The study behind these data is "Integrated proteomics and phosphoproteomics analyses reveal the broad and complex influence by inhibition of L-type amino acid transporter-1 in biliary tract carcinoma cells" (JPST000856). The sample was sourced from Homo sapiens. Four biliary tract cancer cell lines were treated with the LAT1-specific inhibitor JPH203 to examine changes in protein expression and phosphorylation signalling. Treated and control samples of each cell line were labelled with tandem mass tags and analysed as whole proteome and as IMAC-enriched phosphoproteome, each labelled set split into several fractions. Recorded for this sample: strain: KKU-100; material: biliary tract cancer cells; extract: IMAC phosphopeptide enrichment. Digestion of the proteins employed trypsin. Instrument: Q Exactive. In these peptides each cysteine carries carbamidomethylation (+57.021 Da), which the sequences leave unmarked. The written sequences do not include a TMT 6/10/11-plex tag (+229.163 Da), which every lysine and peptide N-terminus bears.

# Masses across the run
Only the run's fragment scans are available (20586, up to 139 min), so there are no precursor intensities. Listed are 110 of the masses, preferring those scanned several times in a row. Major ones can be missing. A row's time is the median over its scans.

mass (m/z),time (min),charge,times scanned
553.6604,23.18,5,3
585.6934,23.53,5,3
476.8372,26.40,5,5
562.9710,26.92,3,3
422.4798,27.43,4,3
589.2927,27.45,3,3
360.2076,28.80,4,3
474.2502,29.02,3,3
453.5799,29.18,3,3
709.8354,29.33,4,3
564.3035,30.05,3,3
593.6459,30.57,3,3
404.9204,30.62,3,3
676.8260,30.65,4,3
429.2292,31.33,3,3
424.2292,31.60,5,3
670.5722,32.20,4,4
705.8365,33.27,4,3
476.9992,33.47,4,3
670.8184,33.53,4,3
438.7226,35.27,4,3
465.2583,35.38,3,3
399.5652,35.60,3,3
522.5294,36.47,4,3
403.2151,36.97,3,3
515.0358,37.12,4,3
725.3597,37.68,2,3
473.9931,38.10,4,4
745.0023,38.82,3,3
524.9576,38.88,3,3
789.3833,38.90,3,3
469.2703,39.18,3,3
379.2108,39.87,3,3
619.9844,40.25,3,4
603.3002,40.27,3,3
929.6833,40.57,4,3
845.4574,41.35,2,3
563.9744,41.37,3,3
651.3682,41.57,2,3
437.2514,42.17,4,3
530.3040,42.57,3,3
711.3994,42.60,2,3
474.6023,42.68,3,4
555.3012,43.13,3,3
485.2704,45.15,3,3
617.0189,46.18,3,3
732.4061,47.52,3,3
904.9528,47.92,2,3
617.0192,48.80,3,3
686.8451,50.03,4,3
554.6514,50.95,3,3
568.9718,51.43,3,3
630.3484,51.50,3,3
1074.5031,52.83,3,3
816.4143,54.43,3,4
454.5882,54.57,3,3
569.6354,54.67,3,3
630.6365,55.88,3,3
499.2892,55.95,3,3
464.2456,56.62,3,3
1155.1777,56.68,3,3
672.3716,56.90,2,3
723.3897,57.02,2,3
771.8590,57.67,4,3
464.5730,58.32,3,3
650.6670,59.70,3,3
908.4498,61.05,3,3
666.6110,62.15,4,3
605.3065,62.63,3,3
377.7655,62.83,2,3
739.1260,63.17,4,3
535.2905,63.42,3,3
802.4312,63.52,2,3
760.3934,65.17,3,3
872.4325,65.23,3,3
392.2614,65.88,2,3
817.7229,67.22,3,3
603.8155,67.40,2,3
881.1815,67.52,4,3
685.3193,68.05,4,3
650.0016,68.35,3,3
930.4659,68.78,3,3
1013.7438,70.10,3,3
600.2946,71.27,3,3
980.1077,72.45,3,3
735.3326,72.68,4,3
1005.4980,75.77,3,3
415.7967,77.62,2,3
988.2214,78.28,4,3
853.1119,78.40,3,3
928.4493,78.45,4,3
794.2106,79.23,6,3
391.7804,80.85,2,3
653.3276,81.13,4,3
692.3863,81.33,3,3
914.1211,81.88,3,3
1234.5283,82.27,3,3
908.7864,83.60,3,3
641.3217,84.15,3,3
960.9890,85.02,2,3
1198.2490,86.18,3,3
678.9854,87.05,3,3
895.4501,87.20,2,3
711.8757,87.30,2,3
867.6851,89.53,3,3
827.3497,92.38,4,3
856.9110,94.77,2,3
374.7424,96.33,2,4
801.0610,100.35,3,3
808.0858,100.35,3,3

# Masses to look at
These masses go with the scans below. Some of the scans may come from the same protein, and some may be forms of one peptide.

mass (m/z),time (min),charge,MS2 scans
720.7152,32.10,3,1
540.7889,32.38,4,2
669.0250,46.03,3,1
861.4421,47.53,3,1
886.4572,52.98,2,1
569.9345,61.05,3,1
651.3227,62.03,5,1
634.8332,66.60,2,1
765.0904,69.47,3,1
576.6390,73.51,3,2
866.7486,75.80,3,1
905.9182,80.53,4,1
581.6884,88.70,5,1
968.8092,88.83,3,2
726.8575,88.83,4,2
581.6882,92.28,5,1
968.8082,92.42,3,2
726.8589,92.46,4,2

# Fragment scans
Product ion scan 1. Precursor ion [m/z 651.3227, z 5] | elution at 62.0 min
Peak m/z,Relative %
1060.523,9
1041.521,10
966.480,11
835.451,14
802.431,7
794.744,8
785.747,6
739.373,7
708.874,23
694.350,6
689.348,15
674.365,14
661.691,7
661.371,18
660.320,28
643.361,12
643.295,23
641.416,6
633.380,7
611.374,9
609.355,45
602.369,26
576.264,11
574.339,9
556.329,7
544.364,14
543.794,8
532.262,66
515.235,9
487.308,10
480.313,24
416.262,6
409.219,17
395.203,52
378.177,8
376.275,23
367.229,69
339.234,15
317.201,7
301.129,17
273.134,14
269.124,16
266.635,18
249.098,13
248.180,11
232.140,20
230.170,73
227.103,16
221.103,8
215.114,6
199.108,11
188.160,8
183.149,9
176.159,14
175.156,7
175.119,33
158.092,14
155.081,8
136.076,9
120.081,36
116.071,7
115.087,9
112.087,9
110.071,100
Ranked matches:
- HIEPELAGRDS(+79.97)PIRAEMPGNLQHYGR, 0.99
Assignments: [(110.071, "H immonium"), (112.087, "R-NH3 immonium"), (136.076, "Y immonium"), (155.081, "PG internal"), (158.092, "y1-NH3"), (175.119, "y1"), (199.108, "EP-CO internal"), (215.114, "y2-NH3"), (227.103, "EP internal"), (230.170, "cleaved tag"), (232.140, "y2"), (266.635, "y4^2"), (269.124, "PGN internal"), (273.134, "HY-CO internal"), (301.129, "HY internal"), (339.234, "a1"), (367.229, "b1"), (378.177, "y3-NH3"), (395.203, "y3"), (409.219, "b5-H2O^2"), (480.313, "b2"), (515.235, "y4-NH3"), (532.262, "y4"), (609.355, "b3"), (643.295, "y5-NH3"), (660.320, "y5"), (674.365, "b10^2"), (694.350, "b16^3"), (708.874, "b11-H3PO4^2"), (835.451, "b5"), (1041.521, "y9")]

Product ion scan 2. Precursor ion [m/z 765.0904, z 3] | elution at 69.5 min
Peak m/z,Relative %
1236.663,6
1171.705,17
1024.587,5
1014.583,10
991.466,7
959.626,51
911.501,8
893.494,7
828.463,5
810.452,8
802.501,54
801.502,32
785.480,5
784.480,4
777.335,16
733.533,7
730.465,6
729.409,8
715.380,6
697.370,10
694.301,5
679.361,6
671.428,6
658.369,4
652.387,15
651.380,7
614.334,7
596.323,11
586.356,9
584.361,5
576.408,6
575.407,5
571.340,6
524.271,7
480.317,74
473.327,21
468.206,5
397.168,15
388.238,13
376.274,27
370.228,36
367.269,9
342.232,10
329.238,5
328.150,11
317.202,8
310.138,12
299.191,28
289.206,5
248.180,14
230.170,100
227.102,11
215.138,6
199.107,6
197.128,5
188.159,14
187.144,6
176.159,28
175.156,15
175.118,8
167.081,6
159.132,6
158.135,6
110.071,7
Ranked matches:
- S(+79.97)APETLTLPDPEKK, 0.85
- SAPETLT(+79.97)LPDPEKK, 0.10
Assignments (first sequence): [(230.170, "cleaved tag"), (310.138, "PDP internal"), (328.150, "PET internal"), (367.269, "y2^2"), (370.228, "b2-H3PO4"), (376.274, "y1"), (397.168, "b1"), (468.206, "b2"), (480.317, "y4^2"), (584.361, "PEK internal"), (586.356, "y6^2"), (596.323, "b4-H3PO4"), (694.301, "b4"), (697.370, "b5-H3PO4"), (733.533, "y2"), (777.335, "b5-H2O"), (810.452, "b6-H3PO4"), (911.501, "b7-H3PO4"), (959.626, "y4"), (991.466, "b7-H2O"), (1024.587, "b8-H3PO4"), (1171.705, "y6"), (1236.663, "b10-H3PO4")]

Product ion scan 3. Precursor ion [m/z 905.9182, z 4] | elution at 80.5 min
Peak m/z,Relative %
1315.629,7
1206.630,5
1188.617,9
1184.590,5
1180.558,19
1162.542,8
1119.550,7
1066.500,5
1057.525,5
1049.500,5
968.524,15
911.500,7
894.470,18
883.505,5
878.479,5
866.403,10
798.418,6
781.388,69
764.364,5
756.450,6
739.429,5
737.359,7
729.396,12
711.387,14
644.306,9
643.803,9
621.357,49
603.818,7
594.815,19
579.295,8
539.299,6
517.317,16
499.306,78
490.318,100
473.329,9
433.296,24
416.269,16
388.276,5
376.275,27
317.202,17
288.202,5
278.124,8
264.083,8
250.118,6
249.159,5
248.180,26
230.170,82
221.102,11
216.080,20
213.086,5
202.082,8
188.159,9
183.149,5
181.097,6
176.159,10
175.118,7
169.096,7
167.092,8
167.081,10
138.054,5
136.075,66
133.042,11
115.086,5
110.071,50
Ranked matches:
- SVTPDS(+79.97)LGHTPPARGEEELS(+79.97)NYICMGGK, 0.50
- SVTPDS(+79.97)LGHT(+79.97)PPARGEEELSNYICMGGK, 0.30
- SVTPDS(+79.97)LGHTPPARGEEELSNY(+79.97)ICMGGK, 0.15
Assignments (first sequence): [(110.071, "H immonium"), (133.042, "C(cam) immonium"), (136.075, "Y immonium"), (169.096, "PA internal"), (213.086, "PD internal"), (230.170, "cleaved tag"), (317.202, "b1"), (376.275, "y1"), (388.276, "a2"), (416.269, "b2"), (433.296, "y2"), (490.318, "y3"), (499.306, "b3-H2O"), (517.317, "b3"), (603.818, "b10-H3PO4^2"), (621.357, "y4"), (643.803, "b10-H2O^2"), (644.306, "b10-H2O^2 M+1"), (711.387, "b5-H2O"), (729.396, "b5"), (764.364, "y5-NH3"), (781.388, "y5"), (798.418, "b6-H3PO4"), (894.470, "y6"), (911.500, "b7-H3PO4"), (968.524, "b8-H3PO4"), (1057.525, "y7"), (1066.500, "b8"), (1206.630, "b10-H3PO4")]

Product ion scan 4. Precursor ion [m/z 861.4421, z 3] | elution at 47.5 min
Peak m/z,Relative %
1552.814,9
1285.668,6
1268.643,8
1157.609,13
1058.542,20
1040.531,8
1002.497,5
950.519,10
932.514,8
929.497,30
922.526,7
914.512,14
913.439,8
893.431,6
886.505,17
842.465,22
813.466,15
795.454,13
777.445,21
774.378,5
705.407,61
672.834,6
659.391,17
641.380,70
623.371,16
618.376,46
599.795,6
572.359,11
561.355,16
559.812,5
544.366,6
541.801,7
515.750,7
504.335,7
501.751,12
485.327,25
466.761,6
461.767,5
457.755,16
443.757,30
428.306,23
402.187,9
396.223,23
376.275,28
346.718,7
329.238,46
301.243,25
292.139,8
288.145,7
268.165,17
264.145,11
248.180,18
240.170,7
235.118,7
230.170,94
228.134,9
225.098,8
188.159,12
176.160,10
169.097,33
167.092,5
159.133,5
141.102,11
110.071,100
Ranked matches:
- VVGSS(+79.97)PGHPAVQVESHSGGQK, 0.98
Assignments: [(110.071, "H immonium"), (141.102, "PA-CO internal"), (169.097, "PA internal"), (225.098, "SH internal"), (228.134, "VQ internal"), (230.170, "cleaved tag"), (235.118, "HP internal"), (268.165, "PAV internal"), (292.139, "PGH internal"), (301.243, "a1"), (329.238, "b1"), (376.275, "y1"), (396.223, "PAVQ internal"), (428.306, "b2"), (466.761, "b8-H3PO4^2"), (485.327, "b3"), (504.335, "y2"), (515.750, "b8^2"), (544.366, "a4"), (561.355, "y3"), (572.359, "b4"), (599.795, "b10^2"), (618.376, "y4"), (641.380, "b5-H3PO4"), (705.407, "y5"), (795.454, "b7-H3PO4"), (842.465, "y6"), (893.431, "b7"), (929.497, "y7"), (932.514, "b8-H3PO4"), (1040.531, "y8-H2O"), (1058.542, "y8"), (1157.609, "y9"), (1268.643, "y10-NH3"), (1285.668, "y10"), (1552.814, "y13")]

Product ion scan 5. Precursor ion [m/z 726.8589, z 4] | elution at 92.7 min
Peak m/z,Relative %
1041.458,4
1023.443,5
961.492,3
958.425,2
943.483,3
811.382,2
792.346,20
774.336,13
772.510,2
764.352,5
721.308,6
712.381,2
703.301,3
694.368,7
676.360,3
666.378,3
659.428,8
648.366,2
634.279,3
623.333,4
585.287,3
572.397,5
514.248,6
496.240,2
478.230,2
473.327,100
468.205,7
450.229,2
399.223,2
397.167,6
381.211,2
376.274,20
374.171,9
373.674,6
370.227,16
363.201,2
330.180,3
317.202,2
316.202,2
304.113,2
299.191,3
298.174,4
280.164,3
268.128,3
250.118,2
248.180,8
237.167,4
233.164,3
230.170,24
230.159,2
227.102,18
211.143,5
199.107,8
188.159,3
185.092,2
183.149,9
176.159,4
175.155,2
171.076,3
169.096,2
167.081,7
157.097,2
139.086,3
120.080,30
Ranked matches:
- S(+79.97)APSSAPST(+79.97)PLSTDAPEFLSVPK, 0.35
- S(+79.97)APS(+79.97)SAPSTPLSTDAPEFLSVPK, 0.20
- S(+79.97)APSSAPS(+79.97)TPLSTDAPEFLSVPK, 0.10
- S(+79.97)APSS(+79.97)APSTPLSTDAPEFLSVPK, 0.10
- anything else, 0.25
Assignments (first sequence): [(120.080, "F immonium"), (157.097, "PS-CO internal"), (167.081, "PS-H2O internal"), (169.096, "AP internal"), (183.149, "PL-CO internal"), (185.092, "PS internal"), (199.107, "PE-CO internal"), (211.143, "PL internal"), (227.102, "PE internal"), (230.170, "cleaved tag"), (237.167, "y2^2"), (280.164, "PLS-H2O internal"), (298.174, "PLS internal"), (304.113, "STD internal"), (370.227, "b2-H3PO4"), (374.171, "PEF internal"), (376.274, "y1"), (397.167, "b1"), (399.223, "PLST internal"), (468.205, "b2"), (473.327, "y2"), (514.248, "PLSTD internal"), (572.397, "y3"), (585.287, "PLSTDA internal"), (634.279, "b4-H2O"), (659.428, "y4"), (666.378, "y10^2"), (712.381, "b6-H3PO4"), (721.308, "b5-H2O"), (772.510, "y5"), (792.346, "b6-H2O")]

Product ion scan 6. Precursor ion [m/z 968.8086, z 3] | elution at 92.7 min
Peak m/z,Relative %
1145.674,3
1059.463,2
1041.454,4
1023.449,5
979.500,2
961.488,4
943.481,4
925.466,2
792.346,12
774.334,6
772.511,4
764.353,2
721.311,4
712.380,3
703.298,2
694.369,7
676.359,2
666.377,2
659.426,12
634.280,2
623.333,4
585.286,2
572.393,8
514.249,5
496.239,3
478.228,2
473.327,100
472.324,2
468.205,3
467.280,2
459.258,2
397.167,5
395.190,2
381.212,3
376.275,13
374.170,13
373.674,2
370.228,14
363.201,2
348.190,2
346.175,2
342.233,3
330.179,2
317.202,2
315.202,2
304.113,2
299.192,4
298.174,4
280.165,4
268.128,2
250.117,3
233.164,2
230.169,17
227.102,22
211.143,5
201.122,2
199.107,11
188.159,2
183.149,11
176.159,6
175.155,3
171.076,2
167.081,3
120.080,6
Ranked matches:
- S(+79.97)APSSAPST(+79.97)PLSTDAPEFLSVPK, 0.45
- S(+79.97)APSSAPS(+79.97)TPLSTDAPEFLSVPK, 0.15
- S(+79.97)APS(+79.97)SAPSTPLSTDAPEFLSVPK, 0.10
- S(+79.97)APSSAPSTPLS(+79.97)TDAPEFLSVPK, 0.10
- anything else, 0.20
Assignments (first sequence): [(120.080, "F immonium"), (183.149, "PL-CO internal"), (199.107, "PE-CO internal"), (201.122, "LS internal"), (211.143, "PL internal"), (227.102, "PE internal"), (230.169, "cleaved tag"), (280.165, "PLS-H2O internal"), (298.174, "PLS internal"), (304.113, "STD internal"), (330.179, "FLS-H2O internal"), (348.190, "FLS internal"), (370.228, "b2-H3PO4"), (374.170, "PEF internal"), (376.275, "y1"), (397.167, "b1"), (467.280, "b3-H3PO4"), (468.205, "b2"), (473.327, "y2"), (514.249, "PLSTD internal"), (572.393, "y3"), (585.286, "PLSTDA internal"), (634.280, "b4-H2O"), (659.426, "y4"), (666.377, "y10^2"), (712.380, "b6-H3PO4"), (721.311, "b5-H2O"), (772.511, "y5"), (792.346, "b6-H2O"), (1145.674, "y8")]

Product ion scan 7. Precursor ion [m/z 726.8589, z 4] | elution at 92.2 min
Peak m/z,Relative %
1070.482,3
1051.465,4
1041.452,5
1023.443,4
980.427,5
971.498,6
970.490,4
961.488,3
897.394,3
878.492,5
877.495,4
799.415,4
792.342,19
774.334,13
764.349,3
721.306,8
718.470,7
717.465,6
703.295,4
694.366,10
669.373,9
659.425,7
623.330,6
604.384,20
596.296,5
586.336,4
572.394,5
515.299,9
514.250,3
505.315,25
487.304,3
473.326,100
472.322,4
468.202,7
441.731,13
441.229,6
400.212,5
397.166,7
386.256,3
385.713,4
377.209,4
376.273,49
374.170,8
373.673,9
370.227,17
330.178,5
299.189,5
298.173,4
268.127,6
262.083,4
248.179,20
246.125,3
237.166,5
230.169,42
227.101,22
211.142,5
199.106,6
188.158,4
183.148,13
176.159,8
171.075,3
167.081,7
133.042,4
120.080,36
Ranked matches:
- S(+79.97)APSS(+79.97)APSTPLSTDAPEFLSVPK, 0.45
- S(+79.97)APS(+79.97)SAPSTPLSTDAPEFLSVPK, 0.35
- anything else, 0.20
Assignments (first sequence): [(120.080, "F immonium"), (230.169, "cleaved tag"), (237.166, "y2^2"), (298.173, "PLS internal"), (370.227, "b2-H3PO4"), (374.170, "PEF internal"), (376.273, "y1"), (397.166, "b1"), (468.202, "b2"), (473.326, "y2"), (514.250, "PLSTD internal"), (572.394, "y3"), (659.425, "y4"), (721.306, "b5-H3PO4"), (792.342, "b6-H3PO4")]

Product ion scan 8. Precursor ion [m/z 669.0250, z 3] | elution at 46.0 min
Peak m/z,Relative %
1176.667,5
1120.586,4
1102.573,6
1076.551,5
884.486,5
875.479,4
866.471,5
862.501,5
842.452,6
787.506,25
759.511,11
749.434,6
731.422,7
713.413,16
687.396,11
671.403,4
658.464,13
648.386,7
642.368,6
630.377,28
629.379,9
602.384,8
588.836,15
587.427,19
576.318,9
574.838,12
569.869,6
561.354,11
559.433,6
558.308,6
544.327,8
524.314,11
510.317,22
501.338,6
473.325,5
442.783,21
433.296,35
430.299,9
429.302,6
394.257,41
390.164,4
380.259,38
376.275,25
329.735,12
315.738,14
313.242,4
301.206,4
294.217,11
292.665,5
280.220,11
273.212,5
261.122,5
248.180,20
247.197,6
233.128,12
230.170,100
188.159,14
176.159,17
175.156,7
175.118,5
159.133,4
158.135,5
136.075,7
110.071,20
Ranked matches:
- KAEPYET(+79.97)SQGK, 0.60
- KAEPYETS(+79.97)QGK, 0.35
Assignments (first sequence): [(136.075, "Y immonium"), (230.170, "cleaved tag"), (233.128, "PY-CO internal"), (261.122, "PY internal"), (294.217, "b1^2"), (329.735, "b2^2"), (376.275, "y1"), (390.164, "EPY internal"), (394.257, "b3^2"), (433.296, "y2"), (442.783, "b4^2"), (524.314, "b5^2"), (544.327, "y3-NH3"), (559.433, "a1"), (561.354, "y3"), (587.427, "b1"), (588.836, "b6^2"), (630.377, "y4-H2O"), (648.386, "y4"), (658.464, "b2"), (731.422, "y5-H3PO4"), (759.511, "a3"), (787.506, "b3"), (1120.586, "y8-H3PO4"), (1176.667, "b6")]

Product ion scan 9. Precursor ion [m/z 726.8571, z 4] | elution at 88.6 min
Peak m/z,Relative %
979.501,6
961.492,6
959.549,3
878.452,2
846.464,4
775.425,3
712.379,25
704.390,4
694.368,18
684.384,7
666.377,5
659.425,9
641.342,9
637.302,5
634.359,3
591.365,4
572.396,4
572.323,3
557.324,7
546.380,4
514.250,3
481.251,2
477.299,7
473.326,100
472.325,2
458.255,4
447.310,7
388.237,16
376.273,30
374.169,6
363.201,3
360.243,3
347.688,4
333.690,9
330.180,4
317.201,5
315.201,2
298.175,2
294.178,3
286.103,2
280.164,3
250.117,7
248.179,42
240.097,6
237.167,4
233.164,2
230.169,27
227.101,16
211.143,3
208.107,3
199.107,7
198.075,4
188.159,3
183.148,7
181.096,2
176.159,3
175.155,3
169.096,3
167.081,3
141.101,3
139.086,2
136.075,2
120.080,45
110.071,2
Ranked matches:
- SAPSS(+79.97)APST(+79.97)PLSTDAPEFLSVPK, 0.30
- SAPSSAPS(+79.97)T(+79.97)PLSTDAPEFLSVPK, 0.15
- SAPSSAPST(+79.97)PLS(+79.97)TDAPEFLSVPK, 0.10
- SAPSSAPST(+79.97)PLST(+79.97)DAPEFLSVPK, 0.05
- anything else, 0.40
Assignments (first sequence): [(120.080, "F immonium"), (141.101, "AP-CO internal"), (169.096, "AP internal"), (183.148, "PL-CO internal"), (199.107, "PE-CO internal"), (211.143, "PL internal"), (227.101, "PE internal"), (230.169, "cleaved tag"), (237.167, "y2^2"), (280.164, "PLS-H2O internal"), (298.175, "PLS internal"), (317.201, "b1"), (360.243, "a2"), (374.169, "PEF internal"), (376.273, "y1"), (388.237, "b2"), (473.326, "y2"), (514.250, "PLSTD internal"), (572.323, "b4"), (572.396, "y3"), (641.342, "b5-H3PO4"), (659.425, "y4"), (666.377, "y10^2"), (712.379, "b6-H3PO4")]

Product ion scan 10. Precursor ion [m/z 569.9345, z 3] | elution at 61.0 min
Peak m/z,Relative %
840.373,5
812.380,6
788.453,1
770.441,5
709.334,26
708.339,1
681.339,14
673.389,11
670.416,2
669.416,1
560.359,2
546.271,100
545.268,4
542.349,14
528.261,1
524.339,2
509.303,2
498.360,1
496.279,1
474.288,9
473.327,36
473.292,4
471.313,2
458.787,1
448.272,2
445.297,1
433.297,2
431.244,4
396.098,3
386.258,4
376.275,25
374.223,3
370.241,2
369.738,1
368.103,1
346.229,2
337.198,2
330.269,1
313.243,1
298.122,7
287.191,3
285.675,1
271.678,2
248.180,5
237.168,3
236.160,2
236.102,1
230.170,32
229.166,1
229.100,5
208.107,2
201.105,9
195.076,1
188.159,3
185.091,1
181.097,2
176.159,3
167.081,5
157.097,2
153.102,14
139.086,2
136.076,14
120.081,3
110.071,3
Ranked matches:
- GSGDYMPMS(+79.97)PK, 0.99
Assignments: [(136.076, "Y immonium"), (201.105, "MP-CO internal"), (229.100, "MP internal"), (230.170, "cleaved tag"), (237.168, "y2^2"), (271.678, "y3-H3PO4^2"), (287.191, "b1"), (337.198, "y4-H3PO4^2"), (346.229, "a2"), (374.223, "b2"), (376.275, "y1"), (396.098, "PMS(+79.97) internal"), (431.244, "b3"), (473.327, "y2"), (528.261, "b4-H2O"), (542.349, "y3-H3PO4"), (546.271, "b4"), (673.389, "y4-H3PO4"), (681.339, "a5"), (709.334, "b5"), (770.441, "y5-H3PO4"), (812.380, "a6"), (840.373, "b6")]

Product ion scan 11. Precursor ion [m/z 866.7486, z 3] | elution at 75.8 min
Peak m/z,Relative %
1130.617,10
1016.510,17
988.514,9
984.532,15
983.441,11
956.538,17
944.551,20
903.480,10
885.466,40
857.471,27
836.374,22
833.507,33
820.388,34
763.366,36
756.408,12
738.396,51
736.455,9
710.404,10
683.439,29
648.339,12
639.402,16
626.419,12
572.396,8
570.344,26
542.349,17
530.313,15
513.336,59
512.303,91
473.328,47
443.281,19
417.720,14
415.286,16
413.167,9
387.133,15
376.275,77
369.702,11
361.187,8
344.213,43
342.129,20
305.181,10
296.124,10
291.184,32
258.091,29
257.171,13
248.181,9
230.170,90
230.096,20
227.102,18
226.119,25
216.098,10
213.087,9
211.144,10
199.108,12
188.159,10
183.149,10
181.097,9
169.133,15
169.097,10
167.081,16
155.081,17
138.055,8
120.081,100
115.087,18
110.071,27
Ranked matches:
- NVS(+79.97)PEFVPCEGEGGFGLHK, 0.90
Assignments: [(110.071, "H immonium"), (120.081, "F immonium"), (199.108, "PE-CO internal"), (227.102, "PE internal"), (230.096, "PC-CO internal"), (230.170, "cleaved tag"), (257.171, "y2^2"), (258.091, "PC internal"), (344.213, "b1"), (376.275, "y1"), (387.133, "PCE internal"), (415.286, "a2"), (443.281, "b2"), (512.303, "b3-H3PO4"), (513.336, "y2"), (626.419, "y3"), (683.439, "y4"), (738.396, "b5-H3PO4"), (836.374, "b5"), (885.466, "b6-H3PO4"), (944.551, "y7"), (983.441, "b6"), (984.532, "b7-H3PO4"), (1130.617, "y9")]

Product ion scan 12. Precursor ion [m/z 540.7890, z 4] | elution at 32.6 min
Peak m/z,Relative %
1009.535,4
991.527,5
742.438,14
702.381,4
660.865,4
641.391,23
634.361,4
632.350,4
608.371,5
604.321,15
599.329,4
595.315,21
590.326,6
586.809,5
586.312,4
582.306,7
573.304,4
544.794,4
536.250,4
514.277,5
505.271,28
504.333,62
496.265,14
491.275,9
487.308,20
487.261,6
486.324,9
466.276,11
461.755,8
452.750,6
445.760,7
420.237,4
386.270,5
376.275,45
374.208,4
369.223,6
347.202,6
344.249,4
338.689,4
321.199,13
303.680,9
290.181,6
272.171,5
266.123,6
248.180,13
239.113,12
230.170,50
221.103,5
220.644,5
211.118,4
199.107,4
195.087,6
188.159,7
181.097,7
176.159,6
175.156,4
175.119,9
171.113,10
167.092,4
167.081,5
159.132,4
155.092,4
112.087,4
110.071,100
Ranked matches:
- RT(+79.97)HSAGTSPTITHQK, 0.40
- RTHS(+79.97)AGTSPTITHQK, 0.30
- RTHSAGT(+79.97)SPTITHQK, 0.15
- RTHSAGTS(+79.97)PTITHQK, 0.05
Assignments (first sequence): [(110.071, "H immonium"), (112.087, "R-NH3 immonium"), (171.113, "PT-CO internal"), (181.097, "PT-H2O internal"), (199.107, "PT internal"), (211.118, "TH-CO internal"), (221.103, "TH-H2O internal"), (230.170, "cleaved tag"), (239.113, "TH internal"), (266.123, "HQ internal"), (321.199, "y3^2"), (347.202, "b4-H3PO4^2"), (376.275, "y1"), (386.270, "b1"), (461.755, "b7-H3PO4^2"), (486.324, "y2-H2O"), (487.308, "y2-NH3"), (504.333, "y2"), (505.271, "b8-H3PO4^2"), (604.321, "b10-H3PO4^2"), (641.391, "y3"), (660.865, "b11-H3PO4^2"), (742.438, "y4"), (1009.535, "b8-H3PO4")]

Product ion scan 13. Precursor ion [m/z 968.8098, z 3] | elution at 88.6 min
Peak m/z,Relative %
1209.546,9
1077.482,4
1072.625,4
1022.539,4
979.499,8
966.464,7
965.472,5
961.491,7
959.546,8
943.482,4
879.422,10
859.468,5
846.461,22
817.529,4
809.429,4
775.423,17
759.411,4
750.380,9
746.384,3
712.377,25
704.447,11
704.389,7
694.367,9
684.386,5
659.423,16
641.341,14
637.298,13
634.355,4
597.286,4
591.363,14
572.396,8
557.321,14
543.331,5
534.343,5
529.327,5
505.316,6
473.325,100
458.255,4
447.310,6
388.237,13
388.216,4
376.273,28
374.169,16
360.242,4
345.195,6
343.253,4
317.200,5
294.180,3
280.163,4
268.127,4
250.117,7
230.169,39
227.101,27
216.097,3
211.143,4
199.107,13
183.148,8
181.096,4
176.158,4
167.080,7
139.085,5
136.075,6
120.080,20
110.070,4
Ranked matches:
- SAPSS(+79.97)APST(+79.97)PLSTDAPEFLSVPK, 0.45
- SAPS(+79.97)SAPST(+79.97)PLSTDAPEFLSVPK, 0.15
- SAPSS(+79.97)APS(+79.97)TPLSTDAPEFLSVPK, 0.10
- SAPSSAPS(+79.97)T(+79.97)PLSTDAPEFLSVPK, 0.05
- anything else, 0.25
Assignments (first sequence): [(120.080, "F immonium"), (230.169, "cleaved tag"), (317.200, "b1"), (360.242, "a2"), (374.169, "PEF internal"), (376.273, "y1"), (388.237, "b2"), (473.325, "y2"), (572.396, "y3"), (641.341, "b5-H3PO4"), (659.423, "y4"), (712.377, "b6-H3PO4"), (809.429, "b7-H3PO4"), (1077.482, "b9-H3PO4")]

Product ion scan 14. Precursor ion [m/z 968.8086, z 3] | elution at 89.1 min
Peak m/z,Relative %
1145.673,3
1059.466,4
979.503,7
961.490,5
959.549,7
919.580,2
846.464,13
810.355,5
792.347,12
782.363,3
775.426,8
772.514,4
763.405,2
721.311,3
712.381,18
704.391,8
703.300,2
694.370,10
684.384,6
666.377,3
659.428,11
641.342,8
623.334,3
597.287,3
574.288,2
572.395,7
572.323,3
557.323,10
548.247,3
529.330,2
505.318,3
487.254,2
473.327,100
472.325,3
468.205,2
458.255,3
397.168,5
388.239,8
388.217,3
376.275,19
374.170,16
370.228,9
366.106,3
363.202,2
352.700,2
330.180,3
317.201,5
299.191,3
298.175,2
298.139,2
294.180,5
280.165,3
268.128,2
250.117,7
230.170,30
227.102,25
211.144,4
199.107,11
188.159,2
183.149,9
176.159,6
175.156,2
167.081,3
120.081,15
Ranked matches:
- SAPSS(+79.97)APST(+79.97)PLSTDAPEFLSVPK, 0.20
- SAPSS(+79.97)APSTPLS(+79.97)TDAPEFLSVPK, 0.20
- SAPSS(+79.97)APSTPLST(+79.97)DAPEFLSVPK, 0.15
- SAPSS(+79.97)APS(+79.97)TPLSTDAPEFLSVPK, 0.10
- anything else, 0.35
Assignments (first sequence): [(120.081, "F immonium"), (183.149, "PL-CO internal"), (199.107, "PE-CO internal"), (211.144, "PL internal"), (227.102, "PE internal"), (230.170, "cleaved tag"), (280.165, "PLS-H2O internal"), (298.139, "APE internal"), (298.175, "PLS internal"), (317.201, "b1"), (366.106, "PST(+79.97) internal"), (370.228, "b2-H2O"), (374.170, "PEF internal"), (376.275, "y1"), (388.239, "b2"), (473.327, "y2"), (487.254, "PEFL internal"), (572.323, "b4"), (572.395, "y3"), (574.288, "PEFLS internal"), (641.342, "b5-H3PO4"), (659.428, "y4"), (666.377, "y10^2"), (712.381, "b6-H3PO4"), (721.311, "b5-H2O"), (772.514, "y5"), (782.363, "a6"), (792.347, "b6-H2O"), (810.355, "b6"), (919.580, "y6"), (1145.673, "y8")]

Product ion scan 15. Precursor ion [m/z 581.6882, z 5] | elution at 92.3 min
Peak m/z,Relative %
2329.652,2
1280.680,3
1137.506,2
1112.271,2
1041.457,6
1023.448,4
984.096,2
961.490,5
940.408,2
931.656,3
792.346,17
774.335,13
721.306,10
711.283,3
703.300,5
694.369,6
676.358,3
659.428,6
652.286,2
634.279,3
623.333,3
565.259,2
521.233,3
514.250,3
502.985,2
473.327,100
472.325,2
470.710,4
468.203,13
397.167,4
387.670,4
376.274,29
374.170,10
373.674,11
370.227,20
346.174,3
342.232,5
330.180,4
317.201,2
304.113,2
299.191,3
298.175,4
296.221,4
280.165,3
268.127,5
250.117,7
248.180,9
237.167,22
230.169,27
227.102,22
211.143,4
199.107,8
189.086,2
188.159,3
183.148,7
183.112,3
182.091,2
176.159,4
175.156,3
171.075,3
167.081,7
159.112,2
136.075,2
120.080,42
Ranked matches:
- S(+79.97)APSS(+79.97)APSTPLSTDAPEFLSVPK, 0.70
- S(+79.97)APS(+79.97)SAPSTPLSTDAPEFLSVPK, 0.10
- S(+79.97)APSSAPST(+79.97)PLSTDAPEFLSVPK, 0.05
- anything else, 0.15
Assignments (first sequence): [(120.080, "F immonium"), (171.075, "ST-H2O internal"), (183.148, "PL-CO internal"), (189.086, "ST internal"), (199.107, "TP internal"), (211.143, "PL internal"), (227.102, "PE internal"), (230.169, "cleaved tag"), (237.167, "y2^2"), (280.165, "PLS-H2O internal"), (298.175, "PLS internal"), (304.113, "STD internal"), (370.227, "b2-H3PO4"), (374.170, "PEF internal"), (376.274, "y1"), (397.167, "b1"), (468.203, "b2"), (473.327, "y2"), (514.250, "PLSTD internal"), (565.259, "b3"), (634.279, "b4-H2O"), (652.286, "b4"), (659.428, "y4"), (721.306, "b5-H3PO4"), (792.346, "b6-H3PO4")]

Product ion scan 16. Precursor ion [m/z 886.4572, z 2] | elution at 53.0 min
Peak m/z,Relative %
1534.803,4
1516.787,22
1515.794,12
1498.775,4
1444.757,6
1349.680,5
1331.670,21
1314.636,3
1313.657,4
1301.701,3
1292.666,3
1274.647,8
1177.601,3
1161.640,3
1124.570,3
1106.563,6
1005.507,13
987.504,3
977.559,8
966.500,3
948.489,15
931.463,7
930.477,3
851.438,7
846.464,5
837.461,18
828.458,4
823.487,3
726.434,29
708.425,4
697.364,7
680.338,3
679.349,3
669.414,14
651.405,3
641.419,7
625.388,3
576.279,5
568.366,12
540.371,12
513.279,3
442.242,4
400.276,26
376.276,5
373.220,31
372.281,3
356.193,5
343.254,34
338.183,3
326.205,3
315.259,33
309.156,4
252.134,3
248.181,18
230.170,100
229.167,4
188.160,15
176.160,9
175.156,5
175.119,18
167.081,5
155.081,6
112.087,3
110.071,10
Ranked matches:
- LGPATGPPGPSAS(+79.97)PTR, 0.90
Assignments: [(112.087, "R-NH3 immonium"), (155.081, "GP internal"), (175.119, "y1"), (230.170, "cleaved tag"), (252.134, "GPP internal"), (309.156, "GPPG internal"), (315.259, "a1"), (343.254, "b1"), (356.193, "y3-NH3"), (372.281, "a2"), (373.220, "y3"), (400.276, "b2"), (442.242, "y4-H3PO4"), (513.279, "y5-H3PO4"), (540.371, "a4"), (568.366, "b4"), (641.419, "a5"), (651.405, "b5-H2O"), (669.414, "b5"), (697.364, "y7-H3PO4"), (708.425, "b6-H2O"), (726.434, "b6"), (823.487, "b7"), (837.461, "precursor-H3PO4^2"), (851.438, "y9-H3PO4"), (948.489, "y10-H3PO4"), (977.559, "b9"), (1005.507, "y11-H3PO4"), (1106.563, "y12-H3PO4"), (1161.640, "b11"), (1177.601, "y13-H3PO4"), (1274.647, "y14-H3PO4"), (1301.701, "b13-H3PO4"), (1331.670, "y15-H3PO4")]

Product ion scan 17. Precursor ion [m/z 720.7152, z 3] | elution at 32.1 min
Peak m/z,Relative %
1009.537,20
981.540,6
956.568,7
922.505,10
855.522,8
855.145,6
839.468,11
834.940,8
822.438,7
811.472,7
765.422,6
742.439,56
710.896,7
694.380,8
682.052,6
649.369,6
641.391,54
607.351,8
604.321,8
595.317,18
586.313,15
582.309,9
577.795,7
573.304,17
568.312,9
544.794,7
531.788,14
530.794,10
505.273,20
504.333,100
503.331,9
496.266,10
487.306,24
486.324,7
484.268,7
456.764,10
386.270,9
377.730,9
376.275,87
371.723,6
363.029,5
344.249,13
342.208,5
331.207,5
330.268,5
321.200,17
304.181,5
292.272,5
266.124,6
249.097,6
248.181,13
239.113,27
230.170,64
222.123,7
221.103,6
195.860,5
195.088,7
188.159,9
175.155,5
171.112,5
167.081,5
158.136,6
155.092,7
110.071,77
Ranked matches:
- RTHSAGTS(+79.97)PTITHQK, 0.75
- RTHSAGT(+79.97)SPTITHQK, 0.25
Assignments (first sequence): [(110.071, "H immonium"), (221.103, "TH-H2O internal"), (230.170, "cleaved tag"), (239.113, "TH internal"), (266.124, "HQ internal"), (304.181, "b3-NH3^2"), (321.200, "y3^2"), (371.723, "y4^2"), (376.275, "y1"), (386.270, "b1"), (486.324, "y2-H2O"), (487.306, "y2-NH3"), (504.333, "y2"), (505.273, "b8-H3PO4^2"), (604.321, "b10-H3PO4^2"), (607.351, "b3-NH3"), (641.391, "y3"), (694.380, "b4-NH3"), (742.439, "y4"), (765.422, "b5-NH3"), (811.472, "a6"), (822.438, "b6-NH3"), (839.468, "b6"), (855.522, "y5"), (922.505, "b7-H2O"), (956.568, "y6"), (1009.537, "b8-H3PO4")]

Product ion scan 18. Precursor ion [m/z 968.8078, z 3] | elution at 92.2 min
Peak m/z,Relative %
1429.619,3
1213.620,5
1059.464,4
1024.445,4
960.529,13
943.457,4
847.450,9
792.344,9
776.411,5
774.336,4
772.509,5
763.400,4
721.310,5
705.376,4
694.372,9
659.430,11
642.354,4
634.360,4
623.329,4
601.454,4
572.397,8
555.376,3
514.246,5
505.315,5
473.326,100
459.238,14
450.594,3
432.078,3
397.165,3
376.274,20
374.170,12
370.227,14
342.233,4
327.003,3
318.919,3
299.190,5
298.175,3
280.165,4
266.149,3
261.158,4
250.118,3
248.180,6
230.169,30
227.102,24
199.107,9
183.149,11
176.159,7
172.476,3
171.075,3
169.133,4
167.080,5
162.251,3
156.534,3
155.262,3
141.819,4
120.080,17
Ranked matches:
- S(+79.97)APSS(+79.97)APSTPLSTDAPEFLSVPK, 0.40
- S(+79.97)APS(+79.97)SAPSTPLSTDAPEFLSVPK, 0.15
- S(+79.97)APSSAPST(+79.97)PLSTDAPEFLSVPK, 0.15
- anything else, 0.30
Assignments (first sequence): [(120.080, "F immonium"), (199.107, "TP internal"), (227.102, "PE internal"), (230.169, "cleaved tag"), (261.158, "FL internal"), (280.165, "PLS-H2O internal"), (298.175, "PLS internal"), (370.227, "b2-H3PO4"), (374.170, "PEF internal"), (376.274, "y1"), (397.165, "b1"), (473.326, "y2"), (514.246, "PLSTD internal"), (555.376, "y3-NH3"), (572.397, "y3"), (659.430, "y4"), (721.310, "b5-H3PO4"), (772.509, "y5"), (792.344, "b6-H3PO4")]

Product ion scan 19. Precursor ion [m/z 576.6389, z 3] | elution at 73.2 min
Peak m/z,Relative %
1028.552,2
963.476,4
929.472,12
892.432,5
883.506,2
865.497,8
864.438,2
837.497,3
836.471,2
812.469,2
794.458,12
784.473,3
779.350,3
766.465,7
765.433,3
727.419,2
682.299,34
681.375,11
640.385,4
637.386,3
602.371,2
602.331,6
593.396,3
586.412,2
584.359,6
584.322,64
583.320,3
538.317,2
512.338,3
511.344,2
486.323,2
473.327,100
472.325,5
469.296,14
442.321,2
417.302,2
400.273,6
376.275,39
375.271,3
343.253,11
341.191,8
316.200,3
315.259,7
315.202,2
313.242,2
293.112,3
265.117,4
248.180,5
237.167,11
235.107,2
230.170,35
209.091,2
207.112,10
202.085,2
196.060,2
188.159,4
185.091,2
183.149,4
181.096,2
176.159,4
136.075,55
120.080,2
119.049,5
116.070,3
Ranked matches:
- IGS(+79.97)DPLAYEPK, 0.99
Assignments: [(136.075, "Y immonium"), (207.112, "AY-CO internal"), (230.170, "cleaved tag"), (235.107, "AY internal"), (237.167, "y2^2"), (265.117, "YE-CO internal"), (293.112, "YE internal"), (315.259, "a1"), (343.253, "b1"), (376.275, "y1"), (400.273, "b2"), (469.296, "b3-H3PO4"), (473.327, "y2"), (584.322, "b4-H3PO4"), (584.359, "y3-H2O"), (602.371, "y3"), (681.375, "b5-H3PO4"), (682.299, "b4"), (765.433, "y4"), (779.350, "b5"), (794.458, "b6-H3PO4"), (836.471, "y5"), (864.438, "a6"), (865.497, "b7-H3PO4"), (892.432, "b6"), (963.476, "b7"), (1028.552, "b8-H3PO4")]

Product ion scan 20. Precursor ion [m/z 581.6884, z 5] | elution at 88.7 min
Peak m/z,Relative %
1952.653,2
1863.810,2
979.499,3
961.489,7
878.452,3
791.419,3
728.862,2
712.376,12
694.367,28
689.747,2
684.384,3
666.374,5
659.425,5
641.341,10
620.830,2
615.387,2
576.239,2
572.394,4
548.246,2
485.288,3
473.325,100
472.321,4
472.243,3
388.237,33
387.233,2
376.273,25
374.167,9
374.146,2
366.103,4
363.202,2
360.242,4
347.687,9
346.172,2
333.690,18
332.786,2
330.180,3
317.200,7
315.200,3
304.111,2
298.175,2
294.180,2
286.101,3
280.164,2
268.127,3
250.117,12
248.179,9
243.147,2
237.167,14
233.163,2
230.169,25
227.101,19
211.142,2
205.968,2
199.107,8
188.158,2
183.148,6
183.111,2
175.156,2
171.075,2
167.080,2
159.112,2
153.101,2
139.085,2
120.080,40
Ranked matches:
- SAPSSAPST(+79.97)PLS(+79.97)TDAPEFLSVPK, 0.20
- SAPSSAPST(+79.97)PLST(+79.97)DAPEFLSVPK, 0.10
- SAPSS(+79.97)APSTPLS(+79.97)TDAPEFLSVPK, 0.10
- SAPSS(+79.97)APST(+79.97)PLSTDAPEFLSVPK, 0.05
- anything else, 0.55
Assignments (first sequence): [(120.080, "F immonium"), (183.148, "PL-CO internal"), (199.107, "PE-CO internal"), (211.142, "PL internal"), (227.101, "PE internal"), (230.169, "cleaved tag"), (237.167, "y2^2"), (317.200, "b1"), (360.242, "a2"), (366.103, "PST(+79.97) internal"), (374.167, "PEF internal"), (376.273, "y1"), (388.237, "b2"), (473.325, "y2"), (485.288, "b3"), (572.394, "y3"), (576.239, "PST(+79.97)PL internal"), (641.341, "b5-H2O"), (659.425, "y4"), (666.374, "y10^2"), (712.376, "b6-H2O")]

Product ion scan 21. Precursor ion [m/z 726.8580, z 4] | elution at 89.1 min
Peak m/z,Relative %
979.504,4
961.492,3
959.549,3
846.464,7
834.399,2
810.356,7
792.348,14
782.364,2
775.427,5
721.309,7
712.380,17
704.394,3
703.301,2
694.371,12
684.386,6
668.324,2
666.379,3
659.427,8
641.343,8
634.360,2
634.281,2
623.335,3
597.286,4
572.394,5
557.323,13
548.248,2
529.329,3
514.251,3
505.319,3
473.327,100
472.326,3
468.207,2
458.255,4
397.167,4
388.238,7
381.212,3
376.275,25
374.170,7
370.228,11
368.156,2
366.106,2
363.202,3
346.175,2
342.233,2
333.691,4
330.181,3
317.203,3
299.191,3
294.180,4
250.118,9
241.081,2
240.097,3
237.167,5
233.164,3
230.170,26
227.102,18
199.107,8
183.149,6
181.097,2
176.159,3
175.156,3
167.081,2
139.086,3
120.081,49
Ranked matches:
- SAPS(+79.97)SAPST(+79.97)PLSTDAPEFLSVPK, 0.20
- SAPS(+79.97)SAPSTPLS(+79.97)TDAPEFLSVPK, 0.15
- SAPS(+79.97)SAPSTPLST(+79.97)DAPEFLSVPK, 0.10
- S(+79.97)APSSAPST(+79.97)PLSTDAPEFLSVPK, 0.10
- anything else, 0.45
Assignments (first sequence): [(120.081, "F immonium"), (199.107, "PE-CO internal"), (227.102, "PE internal"), (230.170, "cleaved tag"), (237.167, "y2^2"), (317.203, "b1"), (366.106, "PST(+79.97) internal"), (370.228, "b2-H2O"), (374.170, "PEF internal"), (376.275, "y1"), (388.238, "b2"), (473.327, "y2"), (514.251, "PLSTD internal"), (572.394, "y3"), (634.281, "b4-H2O"), (641.343, "b5-H3PO4"), (659.427, "y4"), (666.379, "y10^2"), (712.380, "b6-H3PO4"), (721.309, "b5-H2O"), (782.364, "a6"), (792.348, "b6-H2O"), (810.356, "b6")]

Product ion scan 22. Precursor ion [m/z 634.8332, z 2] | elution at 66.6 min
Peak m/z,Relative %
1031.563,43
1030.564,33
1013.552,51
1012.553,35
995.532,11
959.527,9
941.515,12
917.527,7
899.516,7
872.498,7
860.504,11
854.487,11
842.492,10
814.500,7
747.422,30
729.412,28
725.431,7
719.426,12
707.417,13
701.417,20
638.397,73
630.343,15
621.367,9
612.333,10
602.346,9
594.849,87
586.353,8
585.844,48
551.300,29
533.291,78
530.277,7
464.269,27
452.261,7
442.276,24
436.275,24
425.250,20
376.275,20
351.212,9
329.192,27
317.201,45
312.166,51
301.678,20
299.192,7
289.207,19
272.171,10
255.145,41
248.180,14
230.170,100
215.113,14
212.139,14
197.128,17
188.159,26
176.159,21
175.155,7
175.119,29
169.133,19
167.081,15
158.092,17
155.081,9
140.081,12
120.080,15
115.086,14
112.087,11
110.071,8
Ranked matches:
- SFS(+79.97)PVLGPR, 0.99
Assignments: [(112.087, "R-NH3 immonium"), (120.080, "F immonium"), (155.081, "GP internal"), (158.092, "y1-NH3"), (169.133, "PV-CO internal"), (175.119, "y1"), (197.128, "PV internal"), (230.170, "cleaved tag"), (255.145, "y2-NH3"), (272.171, "y2"), (289.207, "a1"), (312.166, "y3-NH3"), (317.201, "b1"), (329.192, "y3"), (425.250, "y4-NH3"), (436.275, "a2"), (442.276, "y4"), (464.269, "b2"), (533.291, "b3-H3PO4"), (585.844, "precursor-H3PO4^2"), (621.367, "y6-NH3"), (630.343, "b4-H3PO4"), (638.397, "y6"), (707.417, "y7-H3PO4"), (729.412, "b5-H3PO4"), (842.492, "b6-H3PO4"), (854.487, "y8-H3PO4"), (899.516, "b7-H3PO4")]

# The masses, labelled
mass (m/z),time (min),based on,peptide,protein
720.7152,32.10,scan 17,RTHSAGTS(+79.97)PTITHQK (site uncertain),IRS1
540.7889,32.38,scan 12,RT(+79.97)HSAGTSPTITHQK (site uncertain),IRS1
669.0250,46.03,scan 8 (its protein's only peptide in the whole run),KAEPYET(+79.97)SQGK (site uncertain),TLK2 (rests on one peptide)
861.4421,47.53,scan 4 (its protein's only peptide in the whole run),VVGSS(+79.97)PGHPAVQVESHSGGQK,BICRAL (rests on one peptide)
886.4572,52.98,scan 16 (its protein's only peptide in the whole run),LGPATGPPGPSAS(+79.97)PTR,ZDHHC8 (rests on one peptide)
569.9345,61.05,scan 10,GSGDYMPMS(+79.97)PK,IRS1
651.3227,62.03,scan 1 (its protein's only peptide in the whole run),HIEPELAGRDS(+79.97)PIRAEMPGNLQHYGR,CCZ1 (rests on one peptide)
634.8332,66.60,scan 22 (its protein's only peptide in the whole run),SFS(+79.97)PVLGPR,ZDHHC8 (rests on one peptide)
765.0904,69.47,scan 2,S(+79.97)APETLTLPDPEKK (site uncertain),PITPNC1
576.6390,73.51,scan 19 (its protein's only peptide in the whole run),IGS(+79.97)DPLAYEPK,SLC9A1 (rests on one peptide)
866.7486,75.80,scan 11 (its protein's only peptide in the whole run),NVS(+79.97)PEFVPCEGEGGFGLHK,CEP152 (rests on one peptide)
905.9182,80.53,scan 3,SVTPDS(+79.97)LGHTPPARGEEELS(+79.97)NYICMGGK (site uncertain),IRS1
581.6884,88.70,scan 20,SAPSSAPST(+79.97)PLS(+79.97)TDAPEFLSVPK (only a guess),"PITPNC1, if the peptide is right"
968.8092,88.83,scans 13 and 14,SAPSS(+79.97)APST(+79.97)PLSTDAPEFLSVPK (only a guess),"PITPNC1, if the peptide is right"
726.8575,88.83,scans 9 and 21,SAPSS(+79.97)APST(+79.97)PLSTDAPEFLSVPK (only a guess),"PITPNC1, if the peptide is right"
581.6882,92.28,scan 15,S(+79.97)APSS(+79.97)APSTPLSTDAPEFLSVPK (site uncertain),PITPNC1
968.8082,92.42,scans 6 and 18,S(+79.97)APSSAPST(+79.97)PLSTDAPEFLSVPK (only a guess),"PITPNC1, if the peptide is right"
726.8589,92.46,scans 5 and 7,S(+79.97)APSS(+79.97)APSTPLSTDAPEFLSVPK (only a guess),"PITPNC1, if the peptide is right"

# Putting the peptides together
- Scans 2 and 15: 2 peptides of Cytoplasmic phosphatidylinositol transfer protein 1 (PITPNC1, Q9UKF7). These scans cover residues 270-292 and 299-312 of its 332 residues. Scans 5, 6, 7, 9, 13, 14, 18, 20 and 21 may belong here too.
- Scans 3, 10, 12 and 17: 3 peptides of Insulin receptor substrate 1 (IRS1, P35568). These scans cover residues 444-471, 524-538 and 628-638 of its 1242 residues.
- Scans 16 and 22: 2 peptides of Palmitoyltransferase ZDHHC8 (ZDHHC8, Q9ULC8). These scans cover residues 524-532 and 731-746 of its 765 residues.